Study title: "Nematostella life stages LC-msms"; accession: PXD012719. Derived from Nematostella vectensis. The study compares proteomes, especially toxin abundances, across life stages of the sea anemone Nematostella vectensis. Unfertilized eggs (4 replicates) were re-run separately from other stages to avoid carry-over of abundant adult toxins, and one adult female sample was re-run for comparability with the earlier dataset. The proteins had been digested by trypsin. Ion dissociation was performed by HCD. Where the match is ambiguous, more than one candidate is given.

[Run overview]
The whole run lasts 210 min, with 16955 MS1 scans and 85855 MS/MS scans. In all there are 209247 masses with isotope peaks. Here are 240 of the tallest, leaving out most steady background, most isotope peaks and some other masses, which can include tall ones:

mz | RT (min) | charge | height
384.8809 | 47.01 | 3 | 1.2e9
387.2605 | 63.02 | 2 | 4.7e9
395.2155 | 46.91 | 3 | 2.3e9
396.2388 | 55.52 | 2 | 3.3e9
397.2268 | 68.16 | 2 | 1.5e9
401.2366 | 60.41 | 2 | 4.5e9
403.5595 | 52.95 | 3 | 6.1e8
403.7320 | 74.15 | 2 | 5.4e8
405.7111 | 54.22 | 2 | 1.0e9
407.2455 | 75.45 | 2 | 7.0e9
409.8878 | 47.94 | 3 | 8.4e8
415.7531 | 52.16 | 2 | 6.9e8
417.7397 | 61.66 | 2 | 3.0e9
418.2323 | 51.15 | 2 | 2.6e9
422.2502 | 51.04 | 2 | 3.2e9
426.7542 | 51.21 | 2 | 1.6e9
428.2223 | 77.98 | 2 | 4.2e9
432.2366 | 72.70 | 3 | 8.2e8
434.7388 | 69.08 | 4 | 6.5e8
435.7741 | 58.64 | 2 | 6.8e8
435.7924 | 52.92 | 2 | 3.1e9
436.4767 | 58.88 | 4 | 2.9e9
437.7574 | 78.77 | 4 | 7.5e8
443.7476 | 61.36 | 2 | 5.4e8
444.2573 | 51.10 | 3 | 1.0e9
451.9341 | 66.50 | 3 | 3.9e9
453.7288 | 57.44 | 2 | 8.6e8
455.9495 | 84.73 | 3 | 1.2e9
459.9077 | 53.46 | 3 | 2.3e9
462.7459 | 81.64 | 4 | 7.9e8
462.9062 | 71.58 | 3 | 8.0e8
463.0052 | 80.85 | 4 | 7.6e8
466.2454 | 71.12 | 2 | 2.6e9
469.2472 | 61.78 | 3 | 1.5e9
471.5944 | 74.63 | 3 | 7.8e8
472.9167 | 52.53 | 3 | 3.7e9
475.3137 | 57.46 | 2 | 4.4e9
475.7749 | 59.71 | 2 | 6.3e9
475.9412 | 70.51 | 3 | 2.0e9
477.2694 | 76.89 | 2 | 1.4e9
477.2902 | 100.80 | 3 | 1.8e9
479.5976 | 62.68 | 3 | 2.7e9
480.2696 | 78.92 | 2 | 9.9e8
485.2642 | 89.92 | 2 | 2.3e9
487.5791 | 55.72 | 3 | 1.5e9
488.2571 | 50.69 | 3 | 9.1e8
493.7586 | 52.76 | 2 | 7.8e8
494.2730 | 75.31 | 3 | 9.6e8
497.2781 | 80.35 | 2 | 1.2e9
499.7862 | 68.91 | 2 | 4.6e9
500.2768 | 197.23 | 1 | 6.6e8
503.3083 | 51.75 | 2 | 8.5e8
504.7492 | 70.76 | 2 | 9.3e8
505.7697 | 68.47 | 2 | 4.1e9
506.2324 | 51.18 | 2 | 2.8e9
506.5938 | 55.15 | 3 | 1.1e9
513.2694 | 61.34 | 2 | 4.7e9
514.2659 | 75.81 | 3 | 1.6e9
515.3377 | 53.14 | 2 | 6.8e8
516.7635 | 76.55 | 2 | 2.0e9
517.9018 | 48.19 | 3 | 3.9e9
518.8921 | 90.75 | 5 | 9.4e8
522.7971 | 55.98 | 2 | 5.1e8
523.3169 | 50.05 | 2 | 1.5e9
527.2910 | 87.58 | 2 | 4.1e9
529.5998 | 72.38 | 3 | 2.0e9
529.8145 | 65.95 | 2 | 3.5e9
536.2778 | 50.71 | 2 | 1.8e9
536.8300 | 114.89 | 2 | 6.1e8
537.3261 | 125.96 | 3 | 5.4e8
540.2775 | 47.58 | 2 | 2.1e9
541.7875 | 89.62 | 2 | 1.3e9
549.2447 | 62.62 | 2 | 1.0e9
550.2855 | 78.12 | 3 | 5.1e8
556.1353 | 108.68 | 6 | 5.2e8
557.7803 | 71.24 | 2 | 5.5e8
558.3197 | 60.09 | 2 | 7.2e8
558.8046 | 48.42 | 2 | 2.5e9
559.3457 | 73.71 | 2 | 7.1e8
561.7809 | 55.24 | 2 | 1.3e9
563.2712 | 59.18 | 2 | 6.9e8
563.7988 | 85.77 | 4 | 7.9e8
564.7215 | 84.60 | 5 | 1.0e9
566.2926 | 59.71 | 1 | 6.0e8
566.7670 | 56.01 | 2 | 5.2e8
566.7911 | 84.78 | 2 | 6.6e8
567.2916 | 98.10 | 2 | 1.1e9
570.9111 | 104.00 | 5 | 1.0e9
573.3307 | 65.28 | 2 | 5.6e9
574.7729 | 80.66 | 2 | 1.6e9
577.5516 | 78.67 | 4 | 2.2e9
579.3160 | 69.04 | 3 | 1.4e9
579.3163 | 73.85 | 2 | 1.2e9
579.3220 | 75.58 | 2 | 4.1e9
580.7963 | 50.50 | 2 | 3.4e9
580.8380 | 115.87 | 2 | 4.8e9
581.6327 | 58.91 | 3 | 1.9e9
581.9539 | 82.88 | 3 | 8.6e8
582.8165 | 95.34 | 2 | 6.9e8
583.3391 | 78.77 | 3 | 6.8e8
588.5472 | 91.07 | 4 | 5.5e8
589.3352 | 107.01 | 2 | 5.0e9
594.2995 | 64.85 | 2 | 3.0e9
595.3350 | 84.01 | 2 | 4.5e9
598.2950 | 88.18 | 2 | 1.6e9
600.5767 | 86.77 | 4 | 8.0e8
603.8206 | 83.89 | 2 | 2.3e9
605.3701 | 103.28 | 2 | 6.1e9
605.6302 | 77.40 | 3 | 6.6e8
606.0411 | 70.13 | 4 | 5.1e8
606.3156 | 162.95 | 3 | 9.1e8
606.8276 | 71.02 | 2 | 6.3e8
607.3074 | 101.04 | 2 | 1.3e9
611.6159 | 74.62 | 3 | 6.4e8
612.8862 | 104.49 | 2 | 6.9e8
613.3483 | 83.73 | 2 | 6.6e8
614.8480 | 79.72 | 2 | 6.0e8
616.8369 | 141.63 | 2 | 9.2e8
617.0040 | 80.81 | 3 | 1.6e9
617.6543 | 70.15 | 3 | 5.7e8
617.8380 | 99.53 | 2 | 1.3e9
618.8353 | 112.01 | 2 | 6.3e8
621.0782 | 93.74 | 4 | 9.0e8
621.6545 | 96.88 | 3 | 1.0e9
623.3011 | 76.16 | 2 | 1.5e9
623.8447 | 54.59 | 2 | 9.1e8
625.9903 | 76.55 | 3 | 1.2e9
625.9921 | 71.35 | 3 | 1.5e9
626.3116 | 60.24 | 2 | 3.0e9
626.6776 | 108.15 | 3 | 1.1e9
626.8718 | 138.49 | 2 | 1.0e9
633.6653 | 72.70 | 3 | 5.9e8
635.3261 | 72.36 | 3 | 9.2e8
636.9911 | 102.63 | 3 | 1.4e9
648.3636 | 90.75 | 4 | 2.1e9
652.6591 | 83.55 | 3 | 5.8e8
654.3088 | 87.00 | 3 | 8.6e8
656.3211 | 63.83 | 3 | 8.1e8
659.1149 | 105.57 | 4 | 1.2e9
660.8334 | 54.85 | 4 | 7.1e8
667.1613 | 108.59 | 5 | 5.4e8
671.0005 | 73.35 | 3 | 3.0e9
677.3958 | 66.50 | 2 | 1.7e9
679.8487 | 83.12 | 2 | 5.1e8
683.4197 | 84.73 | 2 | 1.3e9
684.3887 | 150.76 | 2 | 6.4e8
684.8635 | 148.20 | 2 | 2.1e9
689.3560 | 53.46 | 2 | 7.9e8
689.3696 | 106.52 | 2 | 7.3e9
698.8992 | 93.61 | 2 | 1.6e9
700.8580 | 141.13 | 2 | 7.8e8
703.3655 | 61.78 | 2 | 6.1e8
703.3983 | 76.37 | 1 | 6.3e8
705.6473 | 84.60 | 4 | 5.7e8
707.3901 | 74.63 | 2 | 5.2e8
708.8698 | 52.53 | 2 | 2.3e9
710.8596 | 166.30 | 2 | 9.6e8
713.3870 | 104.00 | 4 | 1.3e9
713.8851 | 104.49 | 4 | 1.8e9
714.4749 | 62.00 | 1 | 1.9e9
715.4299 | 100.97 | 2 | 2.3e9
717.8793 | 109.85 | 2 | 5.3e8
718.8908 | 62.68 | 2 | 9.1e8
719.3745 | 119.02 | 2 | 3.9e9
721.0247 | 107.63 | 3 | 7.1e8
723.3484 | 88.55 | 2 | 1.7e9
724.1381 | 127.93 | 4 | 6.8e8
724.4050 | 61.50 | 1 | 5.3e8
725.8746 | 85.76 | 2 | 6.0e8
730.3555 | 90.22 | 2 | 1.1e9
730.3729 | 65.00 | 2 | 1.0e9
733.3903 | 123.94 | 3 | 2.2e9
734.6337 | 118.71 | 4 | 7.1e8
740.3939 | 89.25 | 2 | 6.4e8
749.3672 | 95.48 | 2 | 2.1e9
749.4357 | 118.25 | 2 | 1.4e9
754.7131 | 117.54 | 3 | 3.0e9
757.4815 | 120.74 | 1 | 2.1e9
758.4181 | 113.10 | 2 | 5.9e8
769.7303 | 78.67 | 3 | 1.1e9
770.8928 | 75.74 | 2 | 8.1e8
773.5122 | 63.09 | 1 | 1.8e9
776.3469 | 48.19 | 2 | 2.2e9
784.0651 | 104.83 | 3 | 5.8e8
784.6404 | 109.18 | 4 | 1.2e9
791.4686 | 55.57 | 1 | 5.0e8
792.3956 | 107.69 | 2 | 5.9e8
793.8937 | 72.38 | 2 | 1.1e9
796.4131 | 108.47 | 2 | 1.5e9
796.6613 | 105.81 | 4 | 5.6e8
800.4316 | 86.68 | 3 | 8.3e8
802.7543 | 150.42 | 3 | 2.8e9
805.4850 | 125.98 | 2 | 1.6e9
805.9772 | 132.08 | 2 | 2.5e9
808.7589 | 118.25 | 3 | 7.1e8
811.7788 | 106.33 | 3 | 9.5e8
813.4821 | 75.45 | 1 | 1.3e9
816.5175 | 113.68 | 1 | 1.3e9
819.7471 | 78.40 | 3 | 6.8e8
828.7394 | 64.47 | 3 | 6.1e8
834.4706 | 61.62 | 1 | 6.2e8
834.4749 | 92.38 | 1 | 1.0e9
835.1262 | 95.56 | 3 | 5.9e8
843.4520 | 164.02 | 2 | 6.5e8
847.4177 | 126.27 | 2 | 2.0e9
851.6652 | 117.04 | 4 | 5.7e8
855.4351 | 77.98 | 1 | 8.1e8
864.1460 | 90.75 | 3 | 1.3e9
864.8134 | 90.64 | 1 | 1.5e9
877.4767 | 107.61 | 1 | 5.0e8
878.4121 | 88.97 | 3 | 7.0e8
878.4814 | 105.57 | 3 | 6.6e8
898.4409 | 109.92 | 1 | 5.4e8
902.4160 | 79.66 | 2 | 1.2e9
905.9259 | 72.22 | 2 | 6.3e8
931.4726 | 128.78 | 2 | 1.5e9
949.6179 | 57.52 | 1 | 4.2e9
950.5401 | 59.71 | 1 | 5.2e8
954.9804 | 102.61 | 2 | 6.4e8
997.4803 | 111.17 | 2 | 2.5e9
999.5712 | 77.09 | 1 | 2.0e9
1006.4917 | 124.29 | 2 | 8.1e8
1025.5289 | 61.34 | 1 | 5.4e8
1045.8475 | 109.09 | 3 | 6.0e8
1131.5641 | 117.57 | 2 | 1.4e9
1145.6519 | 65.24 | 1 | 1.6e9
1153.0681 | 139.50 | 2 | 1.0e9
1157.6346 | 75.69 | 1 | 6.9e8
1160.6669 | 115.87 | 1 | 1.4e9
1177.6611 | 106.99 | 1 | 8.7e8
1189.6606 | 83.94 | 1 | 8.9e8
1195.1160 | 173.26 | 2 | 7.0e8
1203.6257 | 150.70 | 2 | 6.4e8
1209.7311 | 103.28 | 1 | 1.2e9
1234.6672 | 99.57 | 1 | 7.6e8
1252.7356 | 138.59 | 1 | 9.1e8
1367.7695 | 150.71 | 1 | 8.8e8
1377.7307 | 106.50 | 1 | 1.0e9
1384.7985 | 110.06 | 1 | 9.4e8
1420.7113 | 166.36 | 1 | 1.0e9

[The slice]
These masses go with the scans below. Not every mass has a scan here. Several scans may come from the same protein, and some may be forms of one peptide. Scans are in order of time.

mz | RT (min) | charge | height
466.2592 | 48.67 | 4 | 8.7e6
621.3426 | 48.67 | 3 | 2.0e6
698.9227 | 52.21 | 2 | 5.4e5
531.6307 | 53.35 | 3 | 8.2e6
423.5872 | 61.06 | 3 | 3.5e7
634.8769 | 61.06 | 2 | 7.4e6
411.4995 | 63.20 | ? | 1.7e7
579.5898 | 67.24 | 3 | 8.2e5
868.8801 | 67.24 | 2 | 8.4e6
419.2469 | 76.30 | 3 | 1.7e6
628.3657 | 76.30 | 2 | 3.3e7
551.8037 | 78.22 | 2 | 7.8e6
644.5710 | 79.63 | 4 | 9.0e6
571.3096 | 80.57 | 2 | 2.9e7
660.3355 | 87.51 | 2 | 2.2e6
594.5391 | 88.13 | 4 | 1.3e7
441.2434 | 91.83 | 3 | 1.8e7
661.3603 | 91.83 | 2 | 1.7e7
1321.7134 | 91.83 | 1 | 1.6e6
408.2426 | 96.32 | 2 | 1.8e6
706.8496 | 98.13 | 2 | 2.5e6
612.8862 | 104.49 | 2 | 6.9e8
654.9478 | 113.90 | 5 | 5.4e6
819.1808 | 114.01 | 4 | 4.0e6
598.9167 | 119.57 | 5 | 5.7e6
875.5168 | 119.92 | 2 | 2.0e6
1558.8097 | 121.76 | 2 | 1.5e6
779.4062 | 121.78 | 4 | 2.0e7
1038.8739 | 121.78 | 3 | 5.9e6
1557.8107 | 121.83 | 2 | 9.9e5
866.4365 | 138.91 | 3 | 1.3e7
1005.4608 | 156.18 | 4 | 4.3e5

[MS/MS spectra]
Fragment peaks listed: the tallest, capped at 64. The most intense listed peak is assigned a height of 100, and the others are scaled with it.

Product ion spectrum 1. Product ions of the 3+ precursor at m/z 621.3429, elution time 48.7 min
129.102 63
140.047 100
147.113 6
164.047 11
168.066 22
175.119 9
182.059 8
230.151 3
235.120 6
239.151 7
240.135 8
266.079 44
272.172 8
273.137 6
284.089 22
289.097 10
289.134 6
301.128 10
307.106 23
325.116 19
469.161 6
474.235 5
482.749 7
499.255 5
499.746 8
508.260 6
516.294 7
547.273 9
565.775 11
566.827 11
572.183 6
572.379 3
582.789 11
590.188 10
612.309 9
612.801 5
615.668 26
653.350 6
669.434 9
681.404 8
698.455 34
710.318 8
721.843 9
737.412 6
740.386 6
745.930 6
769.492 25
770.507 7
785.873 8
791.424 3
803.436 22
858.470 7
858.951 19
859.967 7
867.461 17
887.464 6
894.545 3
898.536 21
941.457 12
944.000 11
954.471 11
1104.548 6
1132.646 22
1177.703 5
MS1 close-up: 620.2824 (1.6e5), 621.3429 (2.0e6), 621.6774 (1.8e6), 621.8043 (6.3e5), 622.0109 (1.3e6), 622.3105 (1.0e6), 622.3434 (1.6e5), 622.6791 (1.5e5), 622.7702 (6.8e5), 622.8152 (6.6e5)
Putative IDs:
#1 KQDETKPHEAPVLLTR: 0.99
Protein: Hypoxia up-regulated protein 1 (NEMVEDRAFT_v1g172038, A7SM46)
Peak labels:
175.119 → y1
239.151 → b2-18
240.135 → b2-17
474.235 → b8-17(2+)
482.749 → b8(2+)
547.273 → b9(2+)
566.827 → y10(2+)
582.789 → b10(2+)
615.668 → parent-17(3+)
681.404 → y12(2+)
698.455 → y6
737.412 → y13-17(2+)
745.930 → y13(2+)
769.492 → y7
803.436 → y14(2+)
858.470 → y15-18(2+)
858.951 → y15-17(2+)
867.461 → y15(2+)
898.536 → y8
1132.646 → y10

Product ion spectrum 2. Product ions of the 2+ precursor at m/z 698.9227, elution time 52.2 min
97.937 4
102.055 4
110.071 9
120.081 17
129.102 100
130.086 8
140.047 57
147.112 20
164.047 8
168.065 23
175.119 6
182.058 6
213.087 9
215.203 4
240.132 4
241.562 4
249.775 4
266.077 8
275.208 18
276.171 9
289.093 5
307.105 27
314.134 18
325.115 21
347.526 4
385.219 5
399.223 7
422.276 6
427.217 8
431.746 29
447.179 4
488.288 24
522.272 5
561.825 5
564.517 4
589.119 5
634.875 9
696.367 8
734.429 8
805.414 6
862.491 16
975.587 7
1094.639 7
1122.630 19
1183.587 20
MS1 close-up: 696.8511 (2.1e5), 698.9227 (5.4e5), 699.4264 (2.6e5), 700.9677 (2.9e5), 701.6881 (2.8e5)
Putative IDs:
#1 LRDHLVQLFKK: 0.99
Protein: Hypoxia up-regulated protein 1 (NEMVEDRAFT_v1g172038, A7SM46)
Peak labels:
110.071 → imm. H
120.081 → imm. F
129.102 → y1-18
130.086 → y1-17
147.112 → y1
275.208 → y2
385.219 → b3
422.276 → y3
431.746 → b7(2+)
488.288 → b8(2+)
522.272 → b4
561.825 → b9(2+)
734.429 → b6
862.491 → b7
975.587 → b8
1094.639 → a9
1122.630 → b9

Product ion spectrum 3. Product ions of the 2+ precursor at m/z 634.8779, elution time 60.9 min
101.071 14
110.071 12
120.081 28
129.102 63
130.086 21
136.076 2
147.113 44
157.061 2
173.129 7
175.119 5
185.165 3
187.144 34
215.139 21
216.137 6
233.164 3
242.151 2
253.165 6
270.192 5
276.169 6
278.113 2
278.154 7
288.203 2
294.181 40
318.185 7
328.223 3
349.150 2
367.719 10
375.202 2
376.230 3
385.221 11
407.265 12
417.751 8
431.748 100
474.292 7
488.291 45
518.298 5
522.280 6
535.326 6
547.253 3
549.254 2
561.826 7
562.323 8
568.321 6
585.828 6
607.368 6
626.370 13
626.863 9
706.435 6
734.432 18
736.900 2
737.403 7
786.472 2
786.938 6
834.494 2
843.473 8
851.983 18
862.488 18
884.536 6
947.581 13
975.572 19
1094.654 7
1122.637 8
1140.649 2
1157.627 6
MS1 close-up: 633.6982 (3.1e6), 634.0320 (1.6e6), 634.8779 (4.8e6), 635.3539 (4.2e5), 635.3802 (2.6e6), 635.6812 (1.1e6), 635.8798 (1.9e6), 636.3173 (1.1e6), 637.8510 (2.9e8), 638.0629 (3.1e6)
Compared with scan 2, this peptide measures about 128.09 Da lighter. Recurring here: that scan's b6, b7, b7(2+), b8, b8(2+), b9, b9(2+) and y1. Shifted by that mass: that scan's y3 to 294.181 (y2 here).
Putative IDs:
#1 LRDHLVQLFK: 0.99
Protein: Hypoxia up-regulated protein 1 (NEMVEDRAFT_v1g172038, A7SM46)
Peak labels:
101.071 → imm. Q
110.071 → imm. H
120.081 → imm. F
129.102 → y1-18
130.086 → y1-17
147.113 → y1
242.151 → internal QL
253.165 → b2-17
270.192 → b2
276.169 → y2-18
294.181 → y2
318.185 → b5(2+)
367.719 → b6(2+)
385.221 → b3
407.265 → y3
431.748 → b7(2+)
488.291 → b8(2+)
518.298 → y4-17
522.280 → b4
535.326 → y4
561.826 → b9(2+)
562.323 → b9(2+) iso1
626.370 → parent-17(2+)
706.435 → a6
734.432 → b6
834.494 → a7
862.488 → b7
884.536 → y7
947.581 → a8
975.572 → b8
1094.654 → a9
1122.637 → b9

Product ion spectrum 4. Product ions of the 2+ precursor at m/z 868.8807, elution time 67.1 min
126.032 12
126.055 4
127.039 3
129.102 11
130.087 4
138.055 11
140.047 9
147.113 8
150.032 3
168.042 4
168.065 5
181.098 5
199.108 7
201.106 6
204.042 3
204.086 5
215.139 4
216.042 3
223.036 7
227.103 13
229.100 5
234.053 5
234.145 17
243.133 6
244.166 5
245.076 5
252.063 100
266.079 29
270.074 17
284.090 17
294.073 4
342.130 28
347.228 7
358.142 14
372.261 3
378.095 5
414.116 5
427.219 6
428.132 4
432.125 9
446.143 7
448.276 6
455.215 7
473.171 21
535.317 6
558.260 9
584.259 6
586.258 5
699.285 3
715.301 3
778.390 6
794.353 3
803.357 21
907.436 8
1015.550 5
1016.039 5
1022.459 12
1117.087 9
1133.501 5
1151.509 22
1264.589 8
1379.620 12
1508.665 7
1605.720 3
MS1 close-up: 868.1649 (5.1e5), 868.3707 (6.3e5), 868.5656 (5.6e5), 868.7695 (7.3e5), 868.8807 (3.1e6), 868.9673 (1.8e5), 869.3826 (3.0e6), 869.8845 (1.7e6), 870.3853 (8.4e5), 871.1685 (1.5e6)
Putative IDs:
#1 MPEDIEDENESTLSK: 0.99
Protein: Hypoxia up-regulated protein 1 (NEMVEDRAFT_v1g172038, A7SM46)
Peak labels:
129.102 → y1-18
130.087 → y1-17
147.113 → y1
201.106 → a2
229.100 → b2
234.145 → y2
342.130 → internal PED
347.228 → y3
358.142 → b3
448.276 → y4
455.215 → internal PEDI
473.171 → b4
558.260 → a5
584.259 → internal PEDIE
586.258 → b5
699.285 → internal PEDIED
715.301 → b6
778.390 → y7
794.353 → y14-18(2+)
803.357 → y14(2+)
907.436 → y8
1022.459 → y9
1133.501 → y10-18
1151.509 → y10
1264.589 → y11
1379.620 → y12
1508.665 → y13
1605.720 → y14

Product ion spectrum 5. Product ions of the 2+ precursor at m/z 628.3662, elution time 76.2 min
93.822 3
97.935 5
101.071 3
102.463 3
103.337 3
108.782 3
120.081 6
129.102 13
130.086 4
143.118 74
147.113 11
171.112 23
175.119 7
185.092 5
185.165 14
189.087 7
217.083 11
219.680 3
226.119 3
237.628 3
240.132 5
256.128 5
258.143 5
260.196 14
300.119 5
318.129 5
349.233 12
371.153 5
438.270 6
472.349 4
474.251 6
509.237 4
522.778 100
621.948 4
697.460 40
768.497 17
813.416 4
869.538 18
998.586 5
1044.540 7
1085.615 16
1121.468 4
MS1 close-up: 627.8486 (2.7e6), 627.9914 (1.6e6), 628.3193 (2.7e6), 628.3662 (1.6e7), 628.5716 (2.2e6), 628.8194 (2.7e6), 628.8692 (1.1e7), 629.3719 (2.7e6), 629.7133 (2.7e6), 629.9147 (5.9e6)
Putative IDs:
#1 GISETAPQLVIK: 0.99
Protein: Hypoxia up-regulated protein 1 (NEMVEDRAFT_v1g172038, A7SM46)
Peak labels:
101.071 → imm. Q
129.102 → y1-18
130.086 → y1-17
143.118 → a2
147.113 → y1
171.112 → b2
189.087 → internal SE-28
217.083 → internal SE
226.119 → internal PQ
240.132 → b3-18
258.143 → b3
260.196 → y2
300.119 → internal SET-18
318.129 → internal SET
349.233 → y6(2+)
438.270 → internal PQLV
472.349 → y4
697.460 → y6
768.497 → y7
869.538 → y8
998.586 → y9
1085.615 → y10

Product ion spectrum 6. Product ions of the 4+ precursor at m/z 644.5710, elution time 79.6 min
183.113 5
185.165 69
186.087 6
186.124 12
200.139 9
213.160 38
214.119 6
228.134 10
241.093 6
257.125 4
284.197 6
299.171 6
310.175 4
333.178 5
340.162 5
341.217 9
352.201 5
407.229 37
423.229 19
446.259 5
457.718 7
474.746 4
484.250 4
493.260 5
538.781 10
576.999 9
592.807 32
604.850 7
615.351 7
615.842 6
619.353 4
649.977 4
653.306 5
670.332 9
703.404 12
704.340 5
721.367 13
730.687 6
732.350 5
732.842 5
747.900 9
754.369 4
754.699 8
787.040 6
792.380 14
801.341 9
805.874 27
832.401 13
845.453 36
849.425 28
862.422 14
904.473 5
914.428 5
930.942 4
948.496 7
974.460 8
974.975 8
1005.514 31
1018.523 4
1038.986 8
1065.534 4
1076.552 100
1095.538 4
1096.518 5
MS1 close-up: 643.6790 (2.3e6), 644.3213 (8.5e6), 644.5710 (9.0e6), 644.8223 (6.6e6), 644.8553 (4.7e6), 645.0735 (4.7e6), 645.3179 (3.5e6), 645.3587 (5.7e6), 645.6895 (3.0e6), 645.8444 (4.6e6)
Putative IDs:
#1 AKNALESHIFGVRDEMNSELGEK with an M+1 precursor: 0.98
Protein: Hypoxia up-regulated protein 1 (NEMVEDRAFT_v1g172038, A7SM46)
Peak labels:
183.113 → b2-17
200.139 → b2
333.178 → y3
423.229 → b12(3+)
446.259 → y4
649.977 → y17(3+)
730.687 → y19(3+)
732.350 → y13(2+)
754.369 → y20(3+)
754.699 → y20(3+) iso1
792.380 → y21(3+)
805.874 → y14(2+)
862.422 → y15(2+)
930.942 → y16(2+)
974.460 → y17(2+)
1038.986 → y18(2+)
1095.538 → y19(2+)

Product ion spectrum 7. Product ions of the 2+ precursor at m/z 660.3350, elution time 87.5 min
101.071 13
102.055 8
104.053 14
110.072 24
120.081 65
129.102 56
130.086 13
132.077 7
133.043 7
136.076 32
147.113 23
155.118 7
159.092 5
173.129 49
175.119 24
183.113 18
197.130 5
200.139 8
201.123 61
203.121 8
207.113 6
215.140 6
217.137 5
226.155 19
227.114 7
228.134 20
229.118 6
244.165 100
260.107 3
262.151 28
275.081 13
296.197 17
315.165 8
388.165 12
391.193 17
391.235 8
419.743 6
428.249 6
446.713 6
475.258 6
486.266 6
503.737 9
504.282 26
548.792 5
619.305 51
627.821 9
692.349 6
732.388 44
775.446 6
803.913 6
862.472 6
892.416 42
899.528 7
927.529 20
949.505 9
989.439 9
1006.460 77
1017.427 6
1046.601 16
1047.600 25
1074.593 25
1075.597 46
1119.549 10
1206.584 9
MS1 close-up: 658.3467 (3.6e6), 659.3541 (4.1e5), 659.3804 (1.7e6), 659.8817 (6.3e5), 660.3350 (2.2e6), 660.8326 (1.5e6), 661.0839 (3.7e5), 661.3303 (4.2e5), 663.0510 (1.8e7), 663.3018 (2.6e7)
Putative IDs:
#1 LSINC(cam)LDIESR: 0.99
Protein: Nucleoporin Nup43 (NEMVEDRAFT_v1g235867, A7SRW2)
Peak labels:
102.055 → imm. E
133.043 → imm. C(cam)
173.129 → a2
175.119 → y1
183.113 → b2-18
200.139 → internal IN-28
201.123 → b2
228.134 → internal IN
229.118 → internal LD
262.151 → y2
275.081 → internal NC(cam)
296.197 → b3-18
315.165 → internal SIN
388.165 → internal INC(cam)
391.193 → y3
428.249 → b4
446.713 → y7(2+)
486.266 → y4-18
503.737 → y8(2+)
504.282 → y4
619.305 → y5
732.388 → y6
892.416 → y7
989.439 → y8-17
1006.460 → y8
1119.549 → y9
1206.584 → y10

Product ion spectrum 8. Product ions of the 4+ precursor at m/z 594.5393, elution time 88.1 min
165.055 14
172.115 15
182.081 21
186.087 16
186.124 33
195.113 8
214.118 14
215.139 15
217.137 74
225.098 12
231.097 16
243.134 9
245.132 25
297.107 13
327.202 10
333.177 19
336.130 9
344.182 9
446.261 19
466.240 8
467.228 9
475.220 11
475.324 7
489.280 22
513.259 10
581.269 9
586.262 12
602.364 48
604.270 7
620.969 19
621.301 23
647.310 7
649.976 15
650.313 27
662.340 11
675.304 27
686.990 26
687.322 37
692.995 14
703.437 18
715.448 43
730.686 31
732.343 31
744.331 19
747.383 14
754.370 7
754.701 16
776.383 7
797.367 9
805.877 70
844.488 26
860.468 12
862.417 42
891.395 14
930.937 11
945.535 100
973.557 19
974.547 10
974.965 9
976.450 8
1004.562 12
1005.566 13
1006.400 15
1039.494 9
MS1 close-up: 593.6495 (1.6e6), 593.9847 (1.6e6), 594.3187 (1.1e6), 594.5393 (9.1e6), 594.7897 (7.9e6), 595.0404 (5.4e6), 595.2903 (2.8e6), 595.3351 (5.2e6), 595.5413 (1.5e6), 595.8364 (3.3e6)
Putative IDs:
#1 NALESHIFGVRDEMNSELGEK: 0.99
Protein: Hypoxia up-regulated protein 1 (NEMVEDRAFT_v1g172038, A7SM46)
Peak labels:
186.087 → b2
333.177 → y3
446.261 → y4
467.228 → internal LESH
620.969 → y16(3+)
621.301 → y16(3+) iso1
649.976 → y17(3+)
650.313 → y17(3+) iso1
662.340 → y6
692.995 → y18(3+)
730.686 → y19(3+)
732.343 → y13(2+)
747.383 → b7-18
754.370 → y20(3+)
754.701 → y20(3+) iso1
776.383 → y7
797.367 → y14-17(2+)
805.877 → y14(2+)
862.417 → y15(2+)
930.937 → y16(2+)
Looks chimeric with: MITEIITNVR (2+, m/z 595.33): b2 245.132, b4 475.220, y4 489.280, y5 602.364, y6 715.448, y7 844.488, y8 945.535

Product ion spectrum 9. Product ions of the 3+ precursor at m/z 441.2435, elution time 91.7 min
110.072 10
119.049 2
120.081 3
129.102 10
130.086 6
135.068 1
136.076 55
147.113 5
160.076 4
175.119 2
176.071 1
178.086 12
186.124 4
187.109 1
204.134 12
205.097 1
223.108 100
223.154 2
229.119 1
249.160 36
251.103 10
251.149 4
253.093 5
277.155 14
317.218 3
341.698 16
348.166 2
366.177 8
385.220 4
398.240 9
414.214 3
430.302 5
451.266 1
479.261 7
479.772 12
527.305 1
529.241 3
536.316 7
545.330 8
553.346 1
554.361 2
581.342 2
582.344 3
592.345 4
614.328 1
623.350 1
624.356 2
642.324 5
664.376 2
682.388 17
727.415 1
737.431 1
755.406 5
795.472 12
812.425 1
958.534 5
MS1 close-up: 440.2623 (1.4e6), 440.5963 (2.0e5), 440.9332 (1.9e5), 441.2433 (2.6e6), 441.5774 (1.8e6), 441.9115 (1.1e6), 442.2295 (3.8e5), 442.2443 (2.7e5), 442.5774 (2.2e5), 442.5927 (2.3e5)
Putative IDs:
#1 SYIYLHDLLGK: 0.99
Protein: Hypoxia up-regulated protein 1 (NEMVEDRAFT_v1g172038, A7SM46)
Peak labels:
110.072 → imm. H
129.102 → y1-18
130.086 → y1-17
136.076 → imm. Y
147.113 → y1
186.124 → y2-18
187.109 → y2-17
204.134 → y2
223.108 → a2
223.154 → internal LH-28
229.119 → internal DL
249.160 → internal YI-28
251.103 → b2
251.149 → internal LH
253.093 → internal HD
277.155 → internal YI
317.218 → y3
341.698 → y6(2+)
366.177 → internal LHD
398.240 → y7(2+)
414.214 → internal YLH
430.302 → y4
479.261 → internal LHDL
479.772 → y8(2+)
527.305 → y9-18(2+)
529.241 → internal YLHD
536.316 → y9(2+)
545.330 → y5
664.376 → y6-18
682.388 → y6
795.472 → y7
958.534 → y8

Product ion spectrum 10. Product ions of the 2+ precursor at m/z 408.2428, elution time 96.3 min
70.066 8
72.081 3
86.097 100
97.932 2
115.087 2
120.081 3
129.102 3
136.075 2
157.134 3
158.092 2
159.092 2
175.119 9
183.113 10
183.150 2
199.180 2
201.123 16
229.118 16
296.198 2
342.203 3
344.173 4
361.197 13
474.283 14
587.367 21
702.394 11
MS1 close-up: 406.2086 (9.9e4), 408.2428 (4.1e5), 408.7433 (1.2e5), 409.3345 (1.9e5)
Putative IDs:
#1 LDIGRNK: 0.30
Protein: Uncharacterized protein (NEMVEDRAFT_v1g209146, A7SA74), if the peptide is right
Peak labels:
86.097 → imm. L/I
129.102 → y1-18
201.123 → a2
229.118 → b2
342.203 → b3
474.283 → y4
587.367 → y5
702.394 → y6

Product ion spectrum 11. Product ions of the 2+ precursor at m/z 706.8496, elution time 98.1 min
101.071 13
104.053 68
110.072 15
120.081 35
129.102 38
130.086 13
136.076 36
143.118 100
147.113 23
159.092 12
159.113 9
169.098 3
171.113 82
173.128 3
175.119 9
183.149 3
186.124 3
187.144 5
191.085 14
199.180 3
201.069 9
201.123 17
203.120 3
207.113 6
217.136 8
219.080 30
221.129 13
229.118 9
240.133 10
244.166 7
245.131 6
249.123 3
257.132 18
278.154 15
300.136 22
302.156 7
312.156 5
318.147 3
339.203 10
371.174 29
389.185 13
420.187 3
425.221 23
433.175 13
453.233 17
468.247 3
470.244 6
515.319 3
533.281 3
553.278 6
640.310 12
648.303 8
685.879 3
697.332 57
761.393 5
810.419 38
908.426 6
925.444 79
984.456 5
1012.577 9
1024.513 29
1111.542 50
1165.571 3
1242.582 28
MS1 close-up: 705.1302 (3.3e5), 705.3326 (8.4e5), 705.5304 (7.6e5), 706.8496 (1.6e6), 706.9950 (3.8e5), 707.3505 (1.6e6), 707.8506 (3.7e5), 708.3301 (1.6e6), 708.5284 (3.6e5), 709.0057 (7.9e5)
Putative IDs:
#1 AVMSVDLGSQFMK: 0.99
Protein: Hypoxia up-regulated protein 1 (NEMVEDRAFT_v1g172038, A7SM46)
Peak labels:
101.071 → imm. Q
104.053 → imm. M
120.081 → imm. F
129.102 → y1-18
130.086 → y1-17
143.118 → a2
147.113 → y1
171.113 → b2
191.085 → internal MS-28
201.069 → internal MS-18
201.123 → internal DL-28
219.080 → internal MS
229.118 → internal DL
278.154 → y2
300.136 → internal VMS-18
302.156 → b3
318.147 → internal VMS
371.174 → b4-18
389.185 → b4
420.187 → internal GSQF
425.221 → y3
433.175 → internal MSVD
470.244 → b5-18
553.278 → y4
640.310 → y5
697.332 → y6
810.419 → y7
908.426 → y8-17
925.444 → y8
1024.513 → y9
1111.542 → y10
1242.582 → y11

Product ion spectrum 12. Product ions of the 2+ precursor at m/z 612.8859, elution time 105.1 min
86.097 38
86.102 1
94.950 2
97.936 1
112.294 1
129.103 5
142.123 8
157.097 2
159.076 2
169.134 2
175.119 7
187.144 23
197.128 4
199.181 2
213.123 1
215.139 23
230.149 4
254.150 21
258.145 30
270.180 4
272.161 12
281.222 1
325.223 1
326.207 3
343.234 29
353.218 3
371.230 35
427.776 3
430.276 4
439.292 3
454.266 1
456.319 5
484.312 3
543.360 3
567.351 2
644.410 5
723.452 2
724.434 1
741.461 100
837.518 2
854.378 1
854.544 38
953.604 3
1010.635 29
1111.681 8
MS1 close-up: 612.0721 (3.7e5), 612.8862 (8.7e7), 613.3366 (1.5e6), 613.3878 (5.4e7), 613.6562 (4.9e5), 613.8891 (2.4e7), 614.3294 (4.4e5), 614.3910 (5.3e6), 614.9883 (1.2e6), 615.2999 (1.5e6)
Putative IDs:
#1 LTKIDAVLVPR: 0.65
#2 LKTIDAVLVPR: 0.10
These differ by one swap of neighbours.
Peak labels, taking the likeliest candidate:
86.097 → imm. L/I
175.119 → y1
187.144 → a2
197.128 → b2-18
215.139 → b2
230.149 → internal TK
325.223 → b3-18
326.207 → b3-17
343.234 → b3
371.230 → b7(2+)
427.776 → b8(2+)
439.292 → b4-17
456.319 → b4
723.452 → b7-18
724.434 → b7-17
741.461 → b7
837.518 → b8-17
854.544 → b8
953.604 → b9
1010.635 → y9
1111.681 → y10

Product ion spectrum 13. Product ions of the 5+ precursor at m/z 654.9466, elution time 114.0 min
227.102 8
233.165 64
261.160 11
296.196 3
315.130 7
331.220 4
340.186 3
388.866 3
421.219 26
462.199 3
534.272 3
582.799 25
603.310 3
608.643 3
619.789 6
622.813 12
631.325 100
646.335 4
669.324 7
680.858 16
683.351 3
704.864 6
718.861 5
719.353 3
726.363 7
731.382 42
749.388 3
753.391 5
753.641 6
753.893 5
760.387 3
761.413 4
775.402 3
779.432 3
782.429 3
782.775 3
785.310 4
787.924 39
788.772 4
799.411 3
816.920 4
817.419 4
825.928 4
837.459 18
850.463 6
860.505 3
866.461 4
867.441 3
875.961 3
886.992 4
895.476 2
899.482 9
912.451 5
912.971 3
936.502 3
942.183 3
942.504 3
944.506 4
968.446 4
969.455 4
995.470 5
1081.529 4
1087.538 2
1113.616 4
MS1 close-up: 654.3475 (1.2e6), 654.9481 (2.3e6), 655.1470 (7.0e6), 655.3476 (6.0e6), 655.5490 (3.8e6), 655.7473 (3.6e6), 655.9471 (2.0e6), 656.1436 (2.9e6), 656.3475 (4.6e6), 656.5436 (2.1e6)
Putative IDs:
#1 FIGEQFADHPIKDVVLTVPPFFNQAERR: 0.99
Protein: Hypoxia up-regulated protein 1 (NEMVEDRAFT_v1g172038, A7SM46)
Peak labels:
233.165 → a2
261.160 → b2
315.130 → internal GEQ
331.220 → y2
388.866 → y9(3+)
421.219 → y10(3+)
462.199 → internal GEQF
534.272 → y8(2+)
582.799 → y9(2+)
622.813 → y10-17(2+)
631.325 → y10(2+)
680.858 → y11(2+)
683.351 → b12-18(2+)
731.382 → y12(2+)
787.924 → y13(2+)
799.411 → b14(2+)
837.459 → y14(2+)
850.463 → y22(3+)
886.992 → y15(2+)
899.482 → y23(3+)
944.506 → y16(2+)
1113.616 → y19(2+)

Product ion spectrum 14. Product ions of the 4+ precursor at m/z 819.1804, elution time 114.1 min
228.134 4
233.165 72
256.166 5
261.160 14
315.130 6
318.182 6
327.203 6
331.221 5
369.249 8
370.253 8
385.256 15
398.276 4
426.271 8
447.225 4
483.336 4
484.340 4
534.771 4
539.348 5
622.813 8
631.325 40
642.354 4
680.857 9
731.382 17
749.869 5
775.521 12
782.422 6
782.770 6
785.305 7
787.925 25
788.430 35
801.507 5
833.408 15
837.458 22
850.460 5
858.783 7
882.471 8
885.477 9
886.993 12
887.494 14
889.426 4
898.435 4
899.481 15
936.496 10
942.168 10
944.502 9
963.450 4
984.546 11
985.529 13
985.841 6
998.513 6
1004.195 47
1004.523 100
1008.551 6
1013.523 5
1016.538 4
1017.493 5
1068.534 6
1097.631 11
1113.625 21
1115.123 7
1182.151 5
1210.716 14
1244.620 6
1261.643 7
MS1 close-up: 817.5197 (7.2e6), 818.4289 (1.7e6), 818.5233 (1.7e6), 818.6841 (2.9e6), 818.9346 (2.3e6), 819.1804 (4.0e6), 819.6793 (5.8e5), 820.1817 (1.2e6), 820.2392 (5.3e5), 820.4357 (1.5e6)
Putative IDs:
#1 FIGEQFADHPIKDVVLTVPPFFNQAERR with an M+3 precursor: 0.95
#2 FIGEQ(deam)FADHPIKDVVLTVPPFFNQAERR with an M+2 precursor: 0.05
The 1 Da shift has two readings: isotope or deamidation.
Protein: Hypoxia up-regulated protein 1 (NEMVEDRAFT_v1g172038, A7SM46)
Peak labels, taking the likeliest candidate:
233.165 → a2
261.160 → b2
315.130 → internal GEQ
318.182 → b3
331.221 → y2
447.225 → b4
622.813 → y10-17(2+)
631.325 → y10(2+)
680.857 → y11(2+)
731.382 → y12(2+)
749.869 → b13(2+)
787.925 → y13(2+)
788.430 → y20(3+)
837.458 → y14(2+)
850.460 → y22(3+)
886.993 → y15(2+)
887.494 → y15(2+) iso1
899.481 → y23(3+)
942.168 → y24(3+)
944.502 → y16(2+)
1004.195 → y26(3+)
1004.523 → y26(3+) iso1
1008.551 → y17(2+)
1113.625 → y19(2+)
1182.151 → y20(2+)
1244.620 → y10-17
1261.643 → y10

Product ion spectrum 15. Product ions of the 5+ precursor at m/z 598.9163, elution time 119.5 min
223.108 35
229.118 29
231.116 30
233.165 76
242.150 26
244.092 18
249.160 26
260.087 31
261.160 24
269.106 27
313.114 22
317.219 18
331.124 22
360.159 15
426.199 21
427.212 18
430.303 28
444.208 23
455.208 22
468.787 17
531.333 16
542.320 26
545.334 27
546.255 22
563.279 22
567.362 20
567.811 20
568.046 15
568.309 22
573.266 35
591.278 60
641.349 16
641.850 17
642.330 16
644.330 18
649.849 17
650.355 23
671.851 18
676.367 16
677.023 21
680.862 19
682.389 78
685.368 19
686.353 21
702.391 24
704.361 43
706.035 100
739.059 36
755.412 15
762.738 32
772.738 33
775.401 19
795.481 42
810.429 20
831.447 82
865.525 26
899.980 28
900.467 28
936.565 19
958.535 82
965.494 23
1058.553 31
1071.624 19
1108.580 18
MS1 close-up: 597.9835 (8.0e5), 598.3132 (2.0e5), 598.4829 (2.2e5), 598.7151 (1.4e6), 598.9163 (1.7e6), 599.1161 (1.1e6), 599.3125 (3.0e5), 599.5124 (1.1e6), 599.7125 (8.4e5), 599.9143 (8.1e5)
Putative IDs:
#1 LFSDGALAVSVMHPDKSYIYLHDLLGK with an M+1 precursor: 0.99
Protein: Hypoxia up-regulated protein 1 (NEMVEDRAFT_v1g172038, A7SM46)
Peak labels:
229.118 → internal DL
231.116 → internal VM
233.165 → a2
242.150 → internal GAL
244.092 → internal DGA
260.087 → internal SDG
261.160 → b2
269.106 → internal MH
317.219 → y3
331.124 → internal SDGA
430.303 → y4
455.208 → internal SVMH
545.334 → y5
563.279 → a6
573.266 → b6-18
591.278 → b6
676.367 → a7
677.023 → y17(3+)
682.389 → y6
686.353 → b7-18
704.361 → b7
706.035 → y18(3+)
739.059 → y19(3+)
762.738 → y20(3+)
775.401 → b8
795.481 → y7
831.447 → y14(2+)
899.980 → y15(2+)
958.535 → y8
965.494 → y16(2+)
1058.553 → y18(2+)
1071.624 → y9

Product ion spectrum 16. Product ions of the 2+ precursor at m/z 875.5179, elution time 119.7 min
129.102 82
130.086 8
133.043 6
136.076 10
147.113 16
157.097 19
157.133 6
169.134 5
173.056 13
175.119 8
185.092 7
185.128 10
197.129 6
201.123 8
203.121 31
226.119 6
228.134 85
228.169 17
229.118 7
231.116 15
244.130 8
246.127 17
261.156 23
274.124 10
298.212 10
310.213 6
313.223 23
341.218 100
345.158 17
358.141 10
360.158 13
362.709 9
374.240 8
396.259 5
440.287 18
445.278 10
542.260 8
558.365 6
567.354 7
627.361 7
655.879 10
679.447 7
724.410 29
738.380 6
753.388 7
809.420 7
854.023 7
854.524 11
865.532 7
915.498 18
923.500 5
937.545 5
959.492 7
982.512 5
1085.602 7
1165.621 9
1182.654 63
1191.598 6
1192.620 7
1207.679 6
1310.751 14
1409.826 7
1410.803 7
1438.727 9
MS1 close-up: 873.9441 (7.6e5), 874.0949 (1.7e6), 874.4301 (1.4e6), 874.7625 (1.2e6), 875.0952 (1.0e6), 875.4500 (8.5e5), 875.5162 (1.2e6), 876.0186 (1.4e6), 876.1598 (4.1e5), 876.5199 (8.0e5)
Putative IDs:
#1 (carb)-IAIVKPGIPMEIALNK: 0.90
Protein: Hypoxia up-regulated protein 1 (NEMVEDRAFT_v1g172038, A7SM46)
Peak labels:
129.102 → a1
130.086 → y1-17
147.113 → y1
157.097 → b1
157.133 → internal AI-28
185.128 → internal AI
228.134 → b2
228.169 → internal VK
244.130 → y2-17
261.156 → y2
298.212 → internal IAL
313.223 → a3
341.218 → b3
358.141 → internal PME
374.240 → y3
396.259 → internal KPGI
440.287 → b4
445.278 → y4
542.260 → internal PMEIA
558.365 → y5
655.879 → y12(2+)
915.498 → y8
1085.602 → y10
1165.621 → y11-17
1182.654 → y11
1310.751 → y12
1409.826 → y13

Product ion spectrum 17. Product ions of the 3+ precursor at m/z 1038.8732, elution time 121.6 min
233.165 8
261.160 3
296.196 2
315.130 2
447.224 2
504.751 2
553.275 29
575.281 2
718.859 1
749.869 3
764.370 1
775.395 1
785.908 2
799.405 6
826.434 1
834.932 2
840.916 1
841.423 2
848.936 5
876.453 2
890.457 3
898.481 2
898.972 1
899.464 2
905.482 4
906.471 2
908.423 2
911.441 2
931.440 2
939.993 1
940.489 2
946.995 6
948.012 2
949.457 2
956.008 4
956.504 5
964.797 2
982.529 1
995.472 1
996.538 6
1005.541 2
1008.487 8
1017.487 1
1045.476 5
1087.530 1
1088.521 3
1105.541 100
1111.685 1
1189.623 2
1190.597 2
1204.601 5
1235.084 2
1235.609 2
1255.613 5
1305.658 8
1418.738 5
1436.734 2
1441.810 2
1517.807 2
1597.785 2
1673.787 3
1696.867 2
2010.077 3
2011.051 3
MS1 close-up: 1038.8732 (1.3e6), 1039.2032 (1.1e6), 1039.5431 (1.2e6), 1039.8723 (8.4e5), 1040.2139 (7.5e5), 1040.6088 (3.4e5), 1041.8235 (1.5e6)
Compared with scan 13, the neutral mass is about 156.10 Da lighter. Shared peaks include scan 13's b2 and b14(2+). Shifted by that mass, divided by the ion's charge: scan 13's y9(2+) to 504.751 (y8(2+) here), y10(2+) to 553.275 (y9(2+) here).
Putative IDs:
#1 FIGEQFADHPIKDVVLTVPPFFNQAER: 0.99
Protein: Hypoxia up-regulated protein 1 (NEMVEDRAFT_v1g172038, A7SM46)
Peak labels:
233.165 → a2
261.160 → b2
315.130 → internal GEQ
447.224 → b4
504.751 → y8(2+)
553.275 → y9(2+)
575.281 → b5
749.869 → b13(2+)
764.370 → y6
799.405 → b14(2+)
848.936 → b15(2+)
905.482 → b16(2+)
908.423 → b8
911.441 → y7
946.995 → b17-18(2+)
956.008 → b17(2+)
956.504 → b17(2+) iso1
996.538 → b18-18(2+)
1005.541 → b18(2+)
1008.487 → y8
1045.476 → b9
1087.530 → y9-18
1088.521 → y9-17
1105.541 → y9
1204.601 → y10
1255.613 → b11
1305.658 → y11
1418.738 → y12
1517.807 → y13
1597.785 → b14
1696.867 → b15
2010.077 → b18

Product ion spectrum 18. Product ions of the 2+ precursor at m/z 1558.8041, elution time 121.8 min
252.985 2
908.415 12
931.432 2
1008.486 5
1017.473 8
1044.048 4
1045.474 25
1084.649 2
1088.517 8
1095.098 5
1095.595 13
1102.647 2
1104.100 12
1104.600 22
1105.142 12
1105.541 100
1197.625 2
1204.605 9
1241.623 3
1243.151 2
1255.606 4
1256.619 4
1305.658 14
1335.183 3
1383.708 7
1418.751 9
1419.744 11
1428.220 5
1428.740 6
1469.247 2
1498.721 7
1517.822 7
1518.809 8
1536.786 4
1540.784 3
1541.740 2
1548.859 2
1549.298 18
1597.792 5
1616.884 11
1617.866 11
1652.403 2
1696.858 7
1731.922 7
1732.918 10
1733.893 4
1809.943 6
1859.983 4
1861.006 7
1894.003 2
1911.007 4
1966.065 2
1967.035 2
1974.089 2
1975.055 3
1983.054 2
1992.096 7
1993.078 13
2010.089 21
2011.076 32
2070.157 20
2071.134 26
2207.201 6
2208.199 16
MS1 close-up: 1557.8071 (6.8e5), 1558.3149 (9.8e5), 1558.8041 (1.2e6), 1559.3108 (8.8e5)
Putative IDs:
#1 FIGEQFADHPIKDVVLTVPPFFNQAER with an M+2 precursor: 0.90
Protein: Hypoxia up-regulated protein 1 (NEMVEDRAFT_v1g172038, A7SM46)
Peak labels:
908.415 → b8
1008.486 → y8
1017.473 → a9
1045.474 → b9
1088.517 → y9-17
1095.098 → y19-18(2+)
1095.595 → y19-17(2+)
1104.100 → y19(2+)
1104.600 → y19(2+) iso1
1105.541 → y9
1204.605 → y10
1255.606 → b11
1256.619 → b11 iso1
1305.658 → y11
1383.708 → b12
1418.751 → y12
1419.744 → y12 iso1
1498.721 → b13
1517.822 → y13
1549.298 → parent-17(2+)
1597.792 → b14
1616.884 → y14
1696.858 → b15
1731.922 → y15
1732.918 → y15 iso1
1809.943 → b16
1859.983 → y16
1894.003 → b17-17
1911.007 → b17
1992.096 → b18-18
1993.078 → b18-17
2010.089 → b18
2011.076 → b18 iso1
2070.157 → y18
2207.201 → y19
2208.199 → y19 iso1

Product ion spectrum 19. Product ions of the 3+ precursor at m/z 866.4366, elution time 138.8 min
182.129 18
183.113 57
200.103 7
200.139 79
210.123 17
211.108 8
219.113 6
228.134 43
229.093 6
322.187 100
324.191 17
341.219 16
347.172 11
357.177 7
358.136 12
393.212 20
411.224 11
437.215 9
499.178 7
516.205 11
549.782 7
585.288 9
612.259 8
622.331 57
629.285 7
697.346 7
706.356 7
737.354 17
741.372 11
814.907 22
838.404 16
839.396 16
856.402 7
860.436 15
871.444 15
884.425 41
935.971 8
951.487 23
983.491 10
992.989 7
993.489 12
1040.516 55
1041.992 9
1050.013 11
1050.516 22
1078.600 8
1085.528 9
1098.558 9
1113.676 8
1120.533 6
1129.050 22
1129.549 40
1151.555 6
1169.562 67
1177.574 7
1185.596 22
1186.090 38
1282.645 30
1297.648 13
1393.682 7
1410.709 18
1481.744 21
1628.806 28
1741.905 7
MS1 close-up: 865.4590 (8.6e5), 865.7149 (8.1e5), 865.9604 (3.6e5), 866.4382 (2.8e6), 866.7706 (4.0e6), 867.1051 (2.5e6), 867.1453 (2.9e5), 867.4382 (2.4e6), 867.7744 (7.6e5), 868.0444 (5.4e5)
Putative IDs:
#1 QVLSANNEIFAQIEGVFDGKDFR: 0.99
Protein: Hypoxia up-regulated protein 1 (NEMVEDRAFT_v1g172038, A7SM46)
Peak labels:
200.103 → internal AQ
200.139 → a2
210.123 → b2-18
211.108 → b2-17
219.113 → y3(2+)
228.134 → b2
229.093 → internal NN
322.187 → y2
324.191 → b3-17
341.219 → b3
347.172 → internal FAQ
357.177 → internal NEI
358.136 → internal NNE
411.224 → b4-17
437.215 → y3
585.288 → y10(2+)
622.331 → y5
697.346 → y12-17(2+)
737.354 → y6
741.372 → y13(2+)
814.907 → y14(2+)
838.404 → b8-18
839.396 → b8-17
860.436 → parent-18(3+)
871.444 → y15(2+)
884.425 → y7
935.971 → y16(2+)
951.487 → b9-18
983.491 → y8
992.989 → y17(2+)
993.489 → y17(2+) iso1
1040.516 → y9
1050.013 → y18(2+)
1050.516 → y18(2+) iso1
1085.528 → y19(2+)
1098.558 → b10-18
1120.533 → y20-17(2+)
1129.050 → y20(2+)
1129.549 → b21-18(2+)
1151.555 → y10-18
1169.562 → y10
1185.596 → y21(2+)
1186.090 → y21(2+) iso1
1282.645 → y11
1297.648 → b12-18
1393.682 → y12-17
1410.709 → y12
1481.744 → y13
1628.806 → y14
1741.905 → y15

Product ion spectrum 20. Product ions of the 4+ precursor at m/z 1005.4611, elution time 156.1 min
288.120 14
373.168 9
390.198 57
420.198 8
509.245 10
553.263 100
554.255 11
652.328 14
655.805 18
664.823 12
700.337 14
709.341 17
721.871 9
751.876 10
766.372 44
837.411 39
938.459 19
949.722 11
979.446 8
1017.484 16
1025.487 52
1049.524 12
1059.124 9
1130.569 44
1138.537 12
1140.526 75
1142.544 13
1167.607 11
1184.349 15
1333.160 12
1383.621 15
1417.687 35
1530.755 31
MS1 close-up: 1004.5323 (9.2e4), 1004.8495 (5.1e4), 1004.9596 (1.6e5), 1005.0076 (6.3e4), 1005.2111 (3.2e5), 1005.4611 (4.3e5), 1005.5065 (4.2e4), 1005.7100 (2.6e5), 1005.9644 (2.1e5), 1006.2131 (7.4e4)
Putative IDs:
#1 LSTEAERETISEALTAASDWLDEDGWDSTANVYNEK with an M+2 precursor: 0.90
Protein: Hypoxia up-regulated protein 1 (NEMVEDRAFT_v1g172038, A7SM46)
Peak labels:
288.120 → internal SEA
373.168 → y3-17
390.198 → y3
509.245 → b9(2+)
553.263 → y4
652.328 → y5
664.823 → b12-18(2+)
700.337 → b13-18(2+)
709.341 → b13(2+)
766.372 → y6
837.411 → y7
938.459 → y8
1017.484 → b9
1025.487 → y9
1130.569 → b10
1140.526 → y10
1383.621 → y12
1417.687 → b13
1530.755 → b14

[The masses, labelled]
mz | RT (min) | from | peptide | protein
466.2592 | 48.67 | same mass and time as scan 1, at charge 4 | KQDETKPHEAPVLLTR | Hypoxia up-regulated protein 1 (A7SM46)
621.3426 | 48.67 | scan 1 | KQDETKPHEAPVLLTR | Hypoxia up-regulated protein 1 (A7SM46)
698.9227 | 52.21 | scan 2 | LRDHLVQLFKK | Hypoxia up-regulated protein 1 (A7SM46)
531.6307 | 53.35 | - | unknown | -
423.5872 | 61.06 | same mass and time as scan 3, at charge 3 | LRDHLVQLFK | Hypoxia up-regulated protein 1 (A7SM46)
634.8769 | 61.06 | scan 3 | LRDHLVQLFK | Hypoxia up-regulated protein 1 (A7SM46)
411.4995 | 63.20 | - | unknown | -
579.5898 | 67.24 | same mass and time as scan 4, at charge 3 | MPEDIEDENESTLSK | Hypoxia up-regulated protein 1 (A7SM46)
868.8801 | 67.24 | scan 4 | MPEDIEDENESTLSK | Hypoxia up-regulated protein 1 (A7SM46)
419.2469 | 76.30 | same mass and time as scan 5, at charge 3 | GISETAPQLVIK | Hypoxia up-regulated protein 1 (A7SM46)
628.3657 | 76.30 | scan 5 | GISETAPQLVIK | Hypoxia up-regulated protein 1 (A7SM46)
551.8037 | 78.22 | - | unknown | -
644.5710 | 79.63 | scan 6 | AKNALESHIFGVRDEMNSELGEK with an M+1 precursor | Hypoxia up-regulated protein 1 (A7SM46)
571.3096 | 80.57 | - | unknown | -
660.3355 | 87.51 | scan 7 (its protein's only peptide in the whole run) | LSINC(cam)LDIESR | Nucleoporin Nup43 (A7SRW2) (rests on one peptide)
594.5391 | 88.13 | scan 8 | NALESHIFGVRDEMNSELGEK | Hypoxia up-regulated protein 1 (A7SM46)
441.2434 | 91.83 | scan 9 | SYIYLHDLLGK | Hypoxia up-regulated protein 1 (A7SM46)
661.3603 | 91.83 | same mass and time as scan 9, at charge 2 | SYIYLHDLLGK | Hypoxia up-regulated protein 1 (A7SM46)
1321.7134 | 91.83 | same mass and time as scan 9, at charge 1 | SYIYLHDLLGK | Hypoxia up-regulated protein 1 (A7SM46)
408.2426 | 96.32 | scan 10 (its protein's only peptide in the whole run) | LDIGRNK (only a guess) | Uncharacterized protein (A7SA74), if the peptide is right (rests on one peptide)
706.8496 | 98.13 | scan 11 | AVMSVDLGSQFMK | Hypoxia up-regulated protein 1 (A7SM46)
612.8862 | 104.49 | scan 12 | LTKIDAVLVPR (uncertain) | -
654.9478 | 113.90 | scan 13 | FIGEQFADHPIKDVVLTVPPFFNQAERR | Hypoxia up-regulated protein 1 (A7SM46)
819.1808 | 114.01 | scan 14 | FIGEQFADHPIKDVVLTVPPFFNQAERR with an M+3 precursor | Hypoxia up-regulated protein 1 (A7SM46)
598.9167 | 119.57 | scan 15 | LFSDGALAVSVMHPDKSYIYLHDLLGK with an M+1 precursor | Hypoxia up-regulated protein 1 (A7SM46)
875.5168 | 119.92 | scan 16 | (carb)-IAIVKPGIPMEIALNK | Hypoxia up-regulated protein 1 (A7SM46)
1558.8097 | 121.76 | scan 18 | FIGEQFADHPIKDVVLTVPPFFNQAER with an M+2 precursor | Hypoxia up-regulated protein 1 (A7SM46)
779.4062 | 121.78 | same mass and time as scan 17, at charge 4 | FIGEQFADHPIKDVVLTVPPFFNQAER | Hypoxia up-regulated protein 1 (A7SM46)
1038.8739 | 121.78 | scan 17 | FIGEQFADHPIKDVVLTVPPFFNQAER | Hypoxia up-regulated protein 1 (A7SM46)
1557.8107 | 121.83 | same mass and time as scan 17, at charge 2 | FIGEQFADHPIKDVVLTVPPFFNQAER | Hypoxia up-regulated protein 1 (A7SM46)
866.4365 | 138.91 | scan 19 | QVLSANNEIFAQIEGVFDGKDFR | Hypoxia up-regulated protein 1 (A7SM46)
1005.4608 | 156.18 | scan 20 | LSTEAERETISEALTAASDWLDEDGWDSTANVYNEK with an M+2 precursor | Hypoxia up-regulated protein 1 (A7SM46)

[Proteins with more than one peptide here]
- Scans 1, 2, 3, 4, 5, 6, 8, 9, 11, 13, 14, 15, 16, 17, 18, 19 and 20: 15 peptides of Hypoxia up-regulated protein 1 (NEMVEDRAFT_v1g172038, A7SM46). These scans cover residues 28-56, 74-100, 153-180, 249-260, 277-287, 314-336, 561-575, 750-808 and 885-900 of its 938 residues.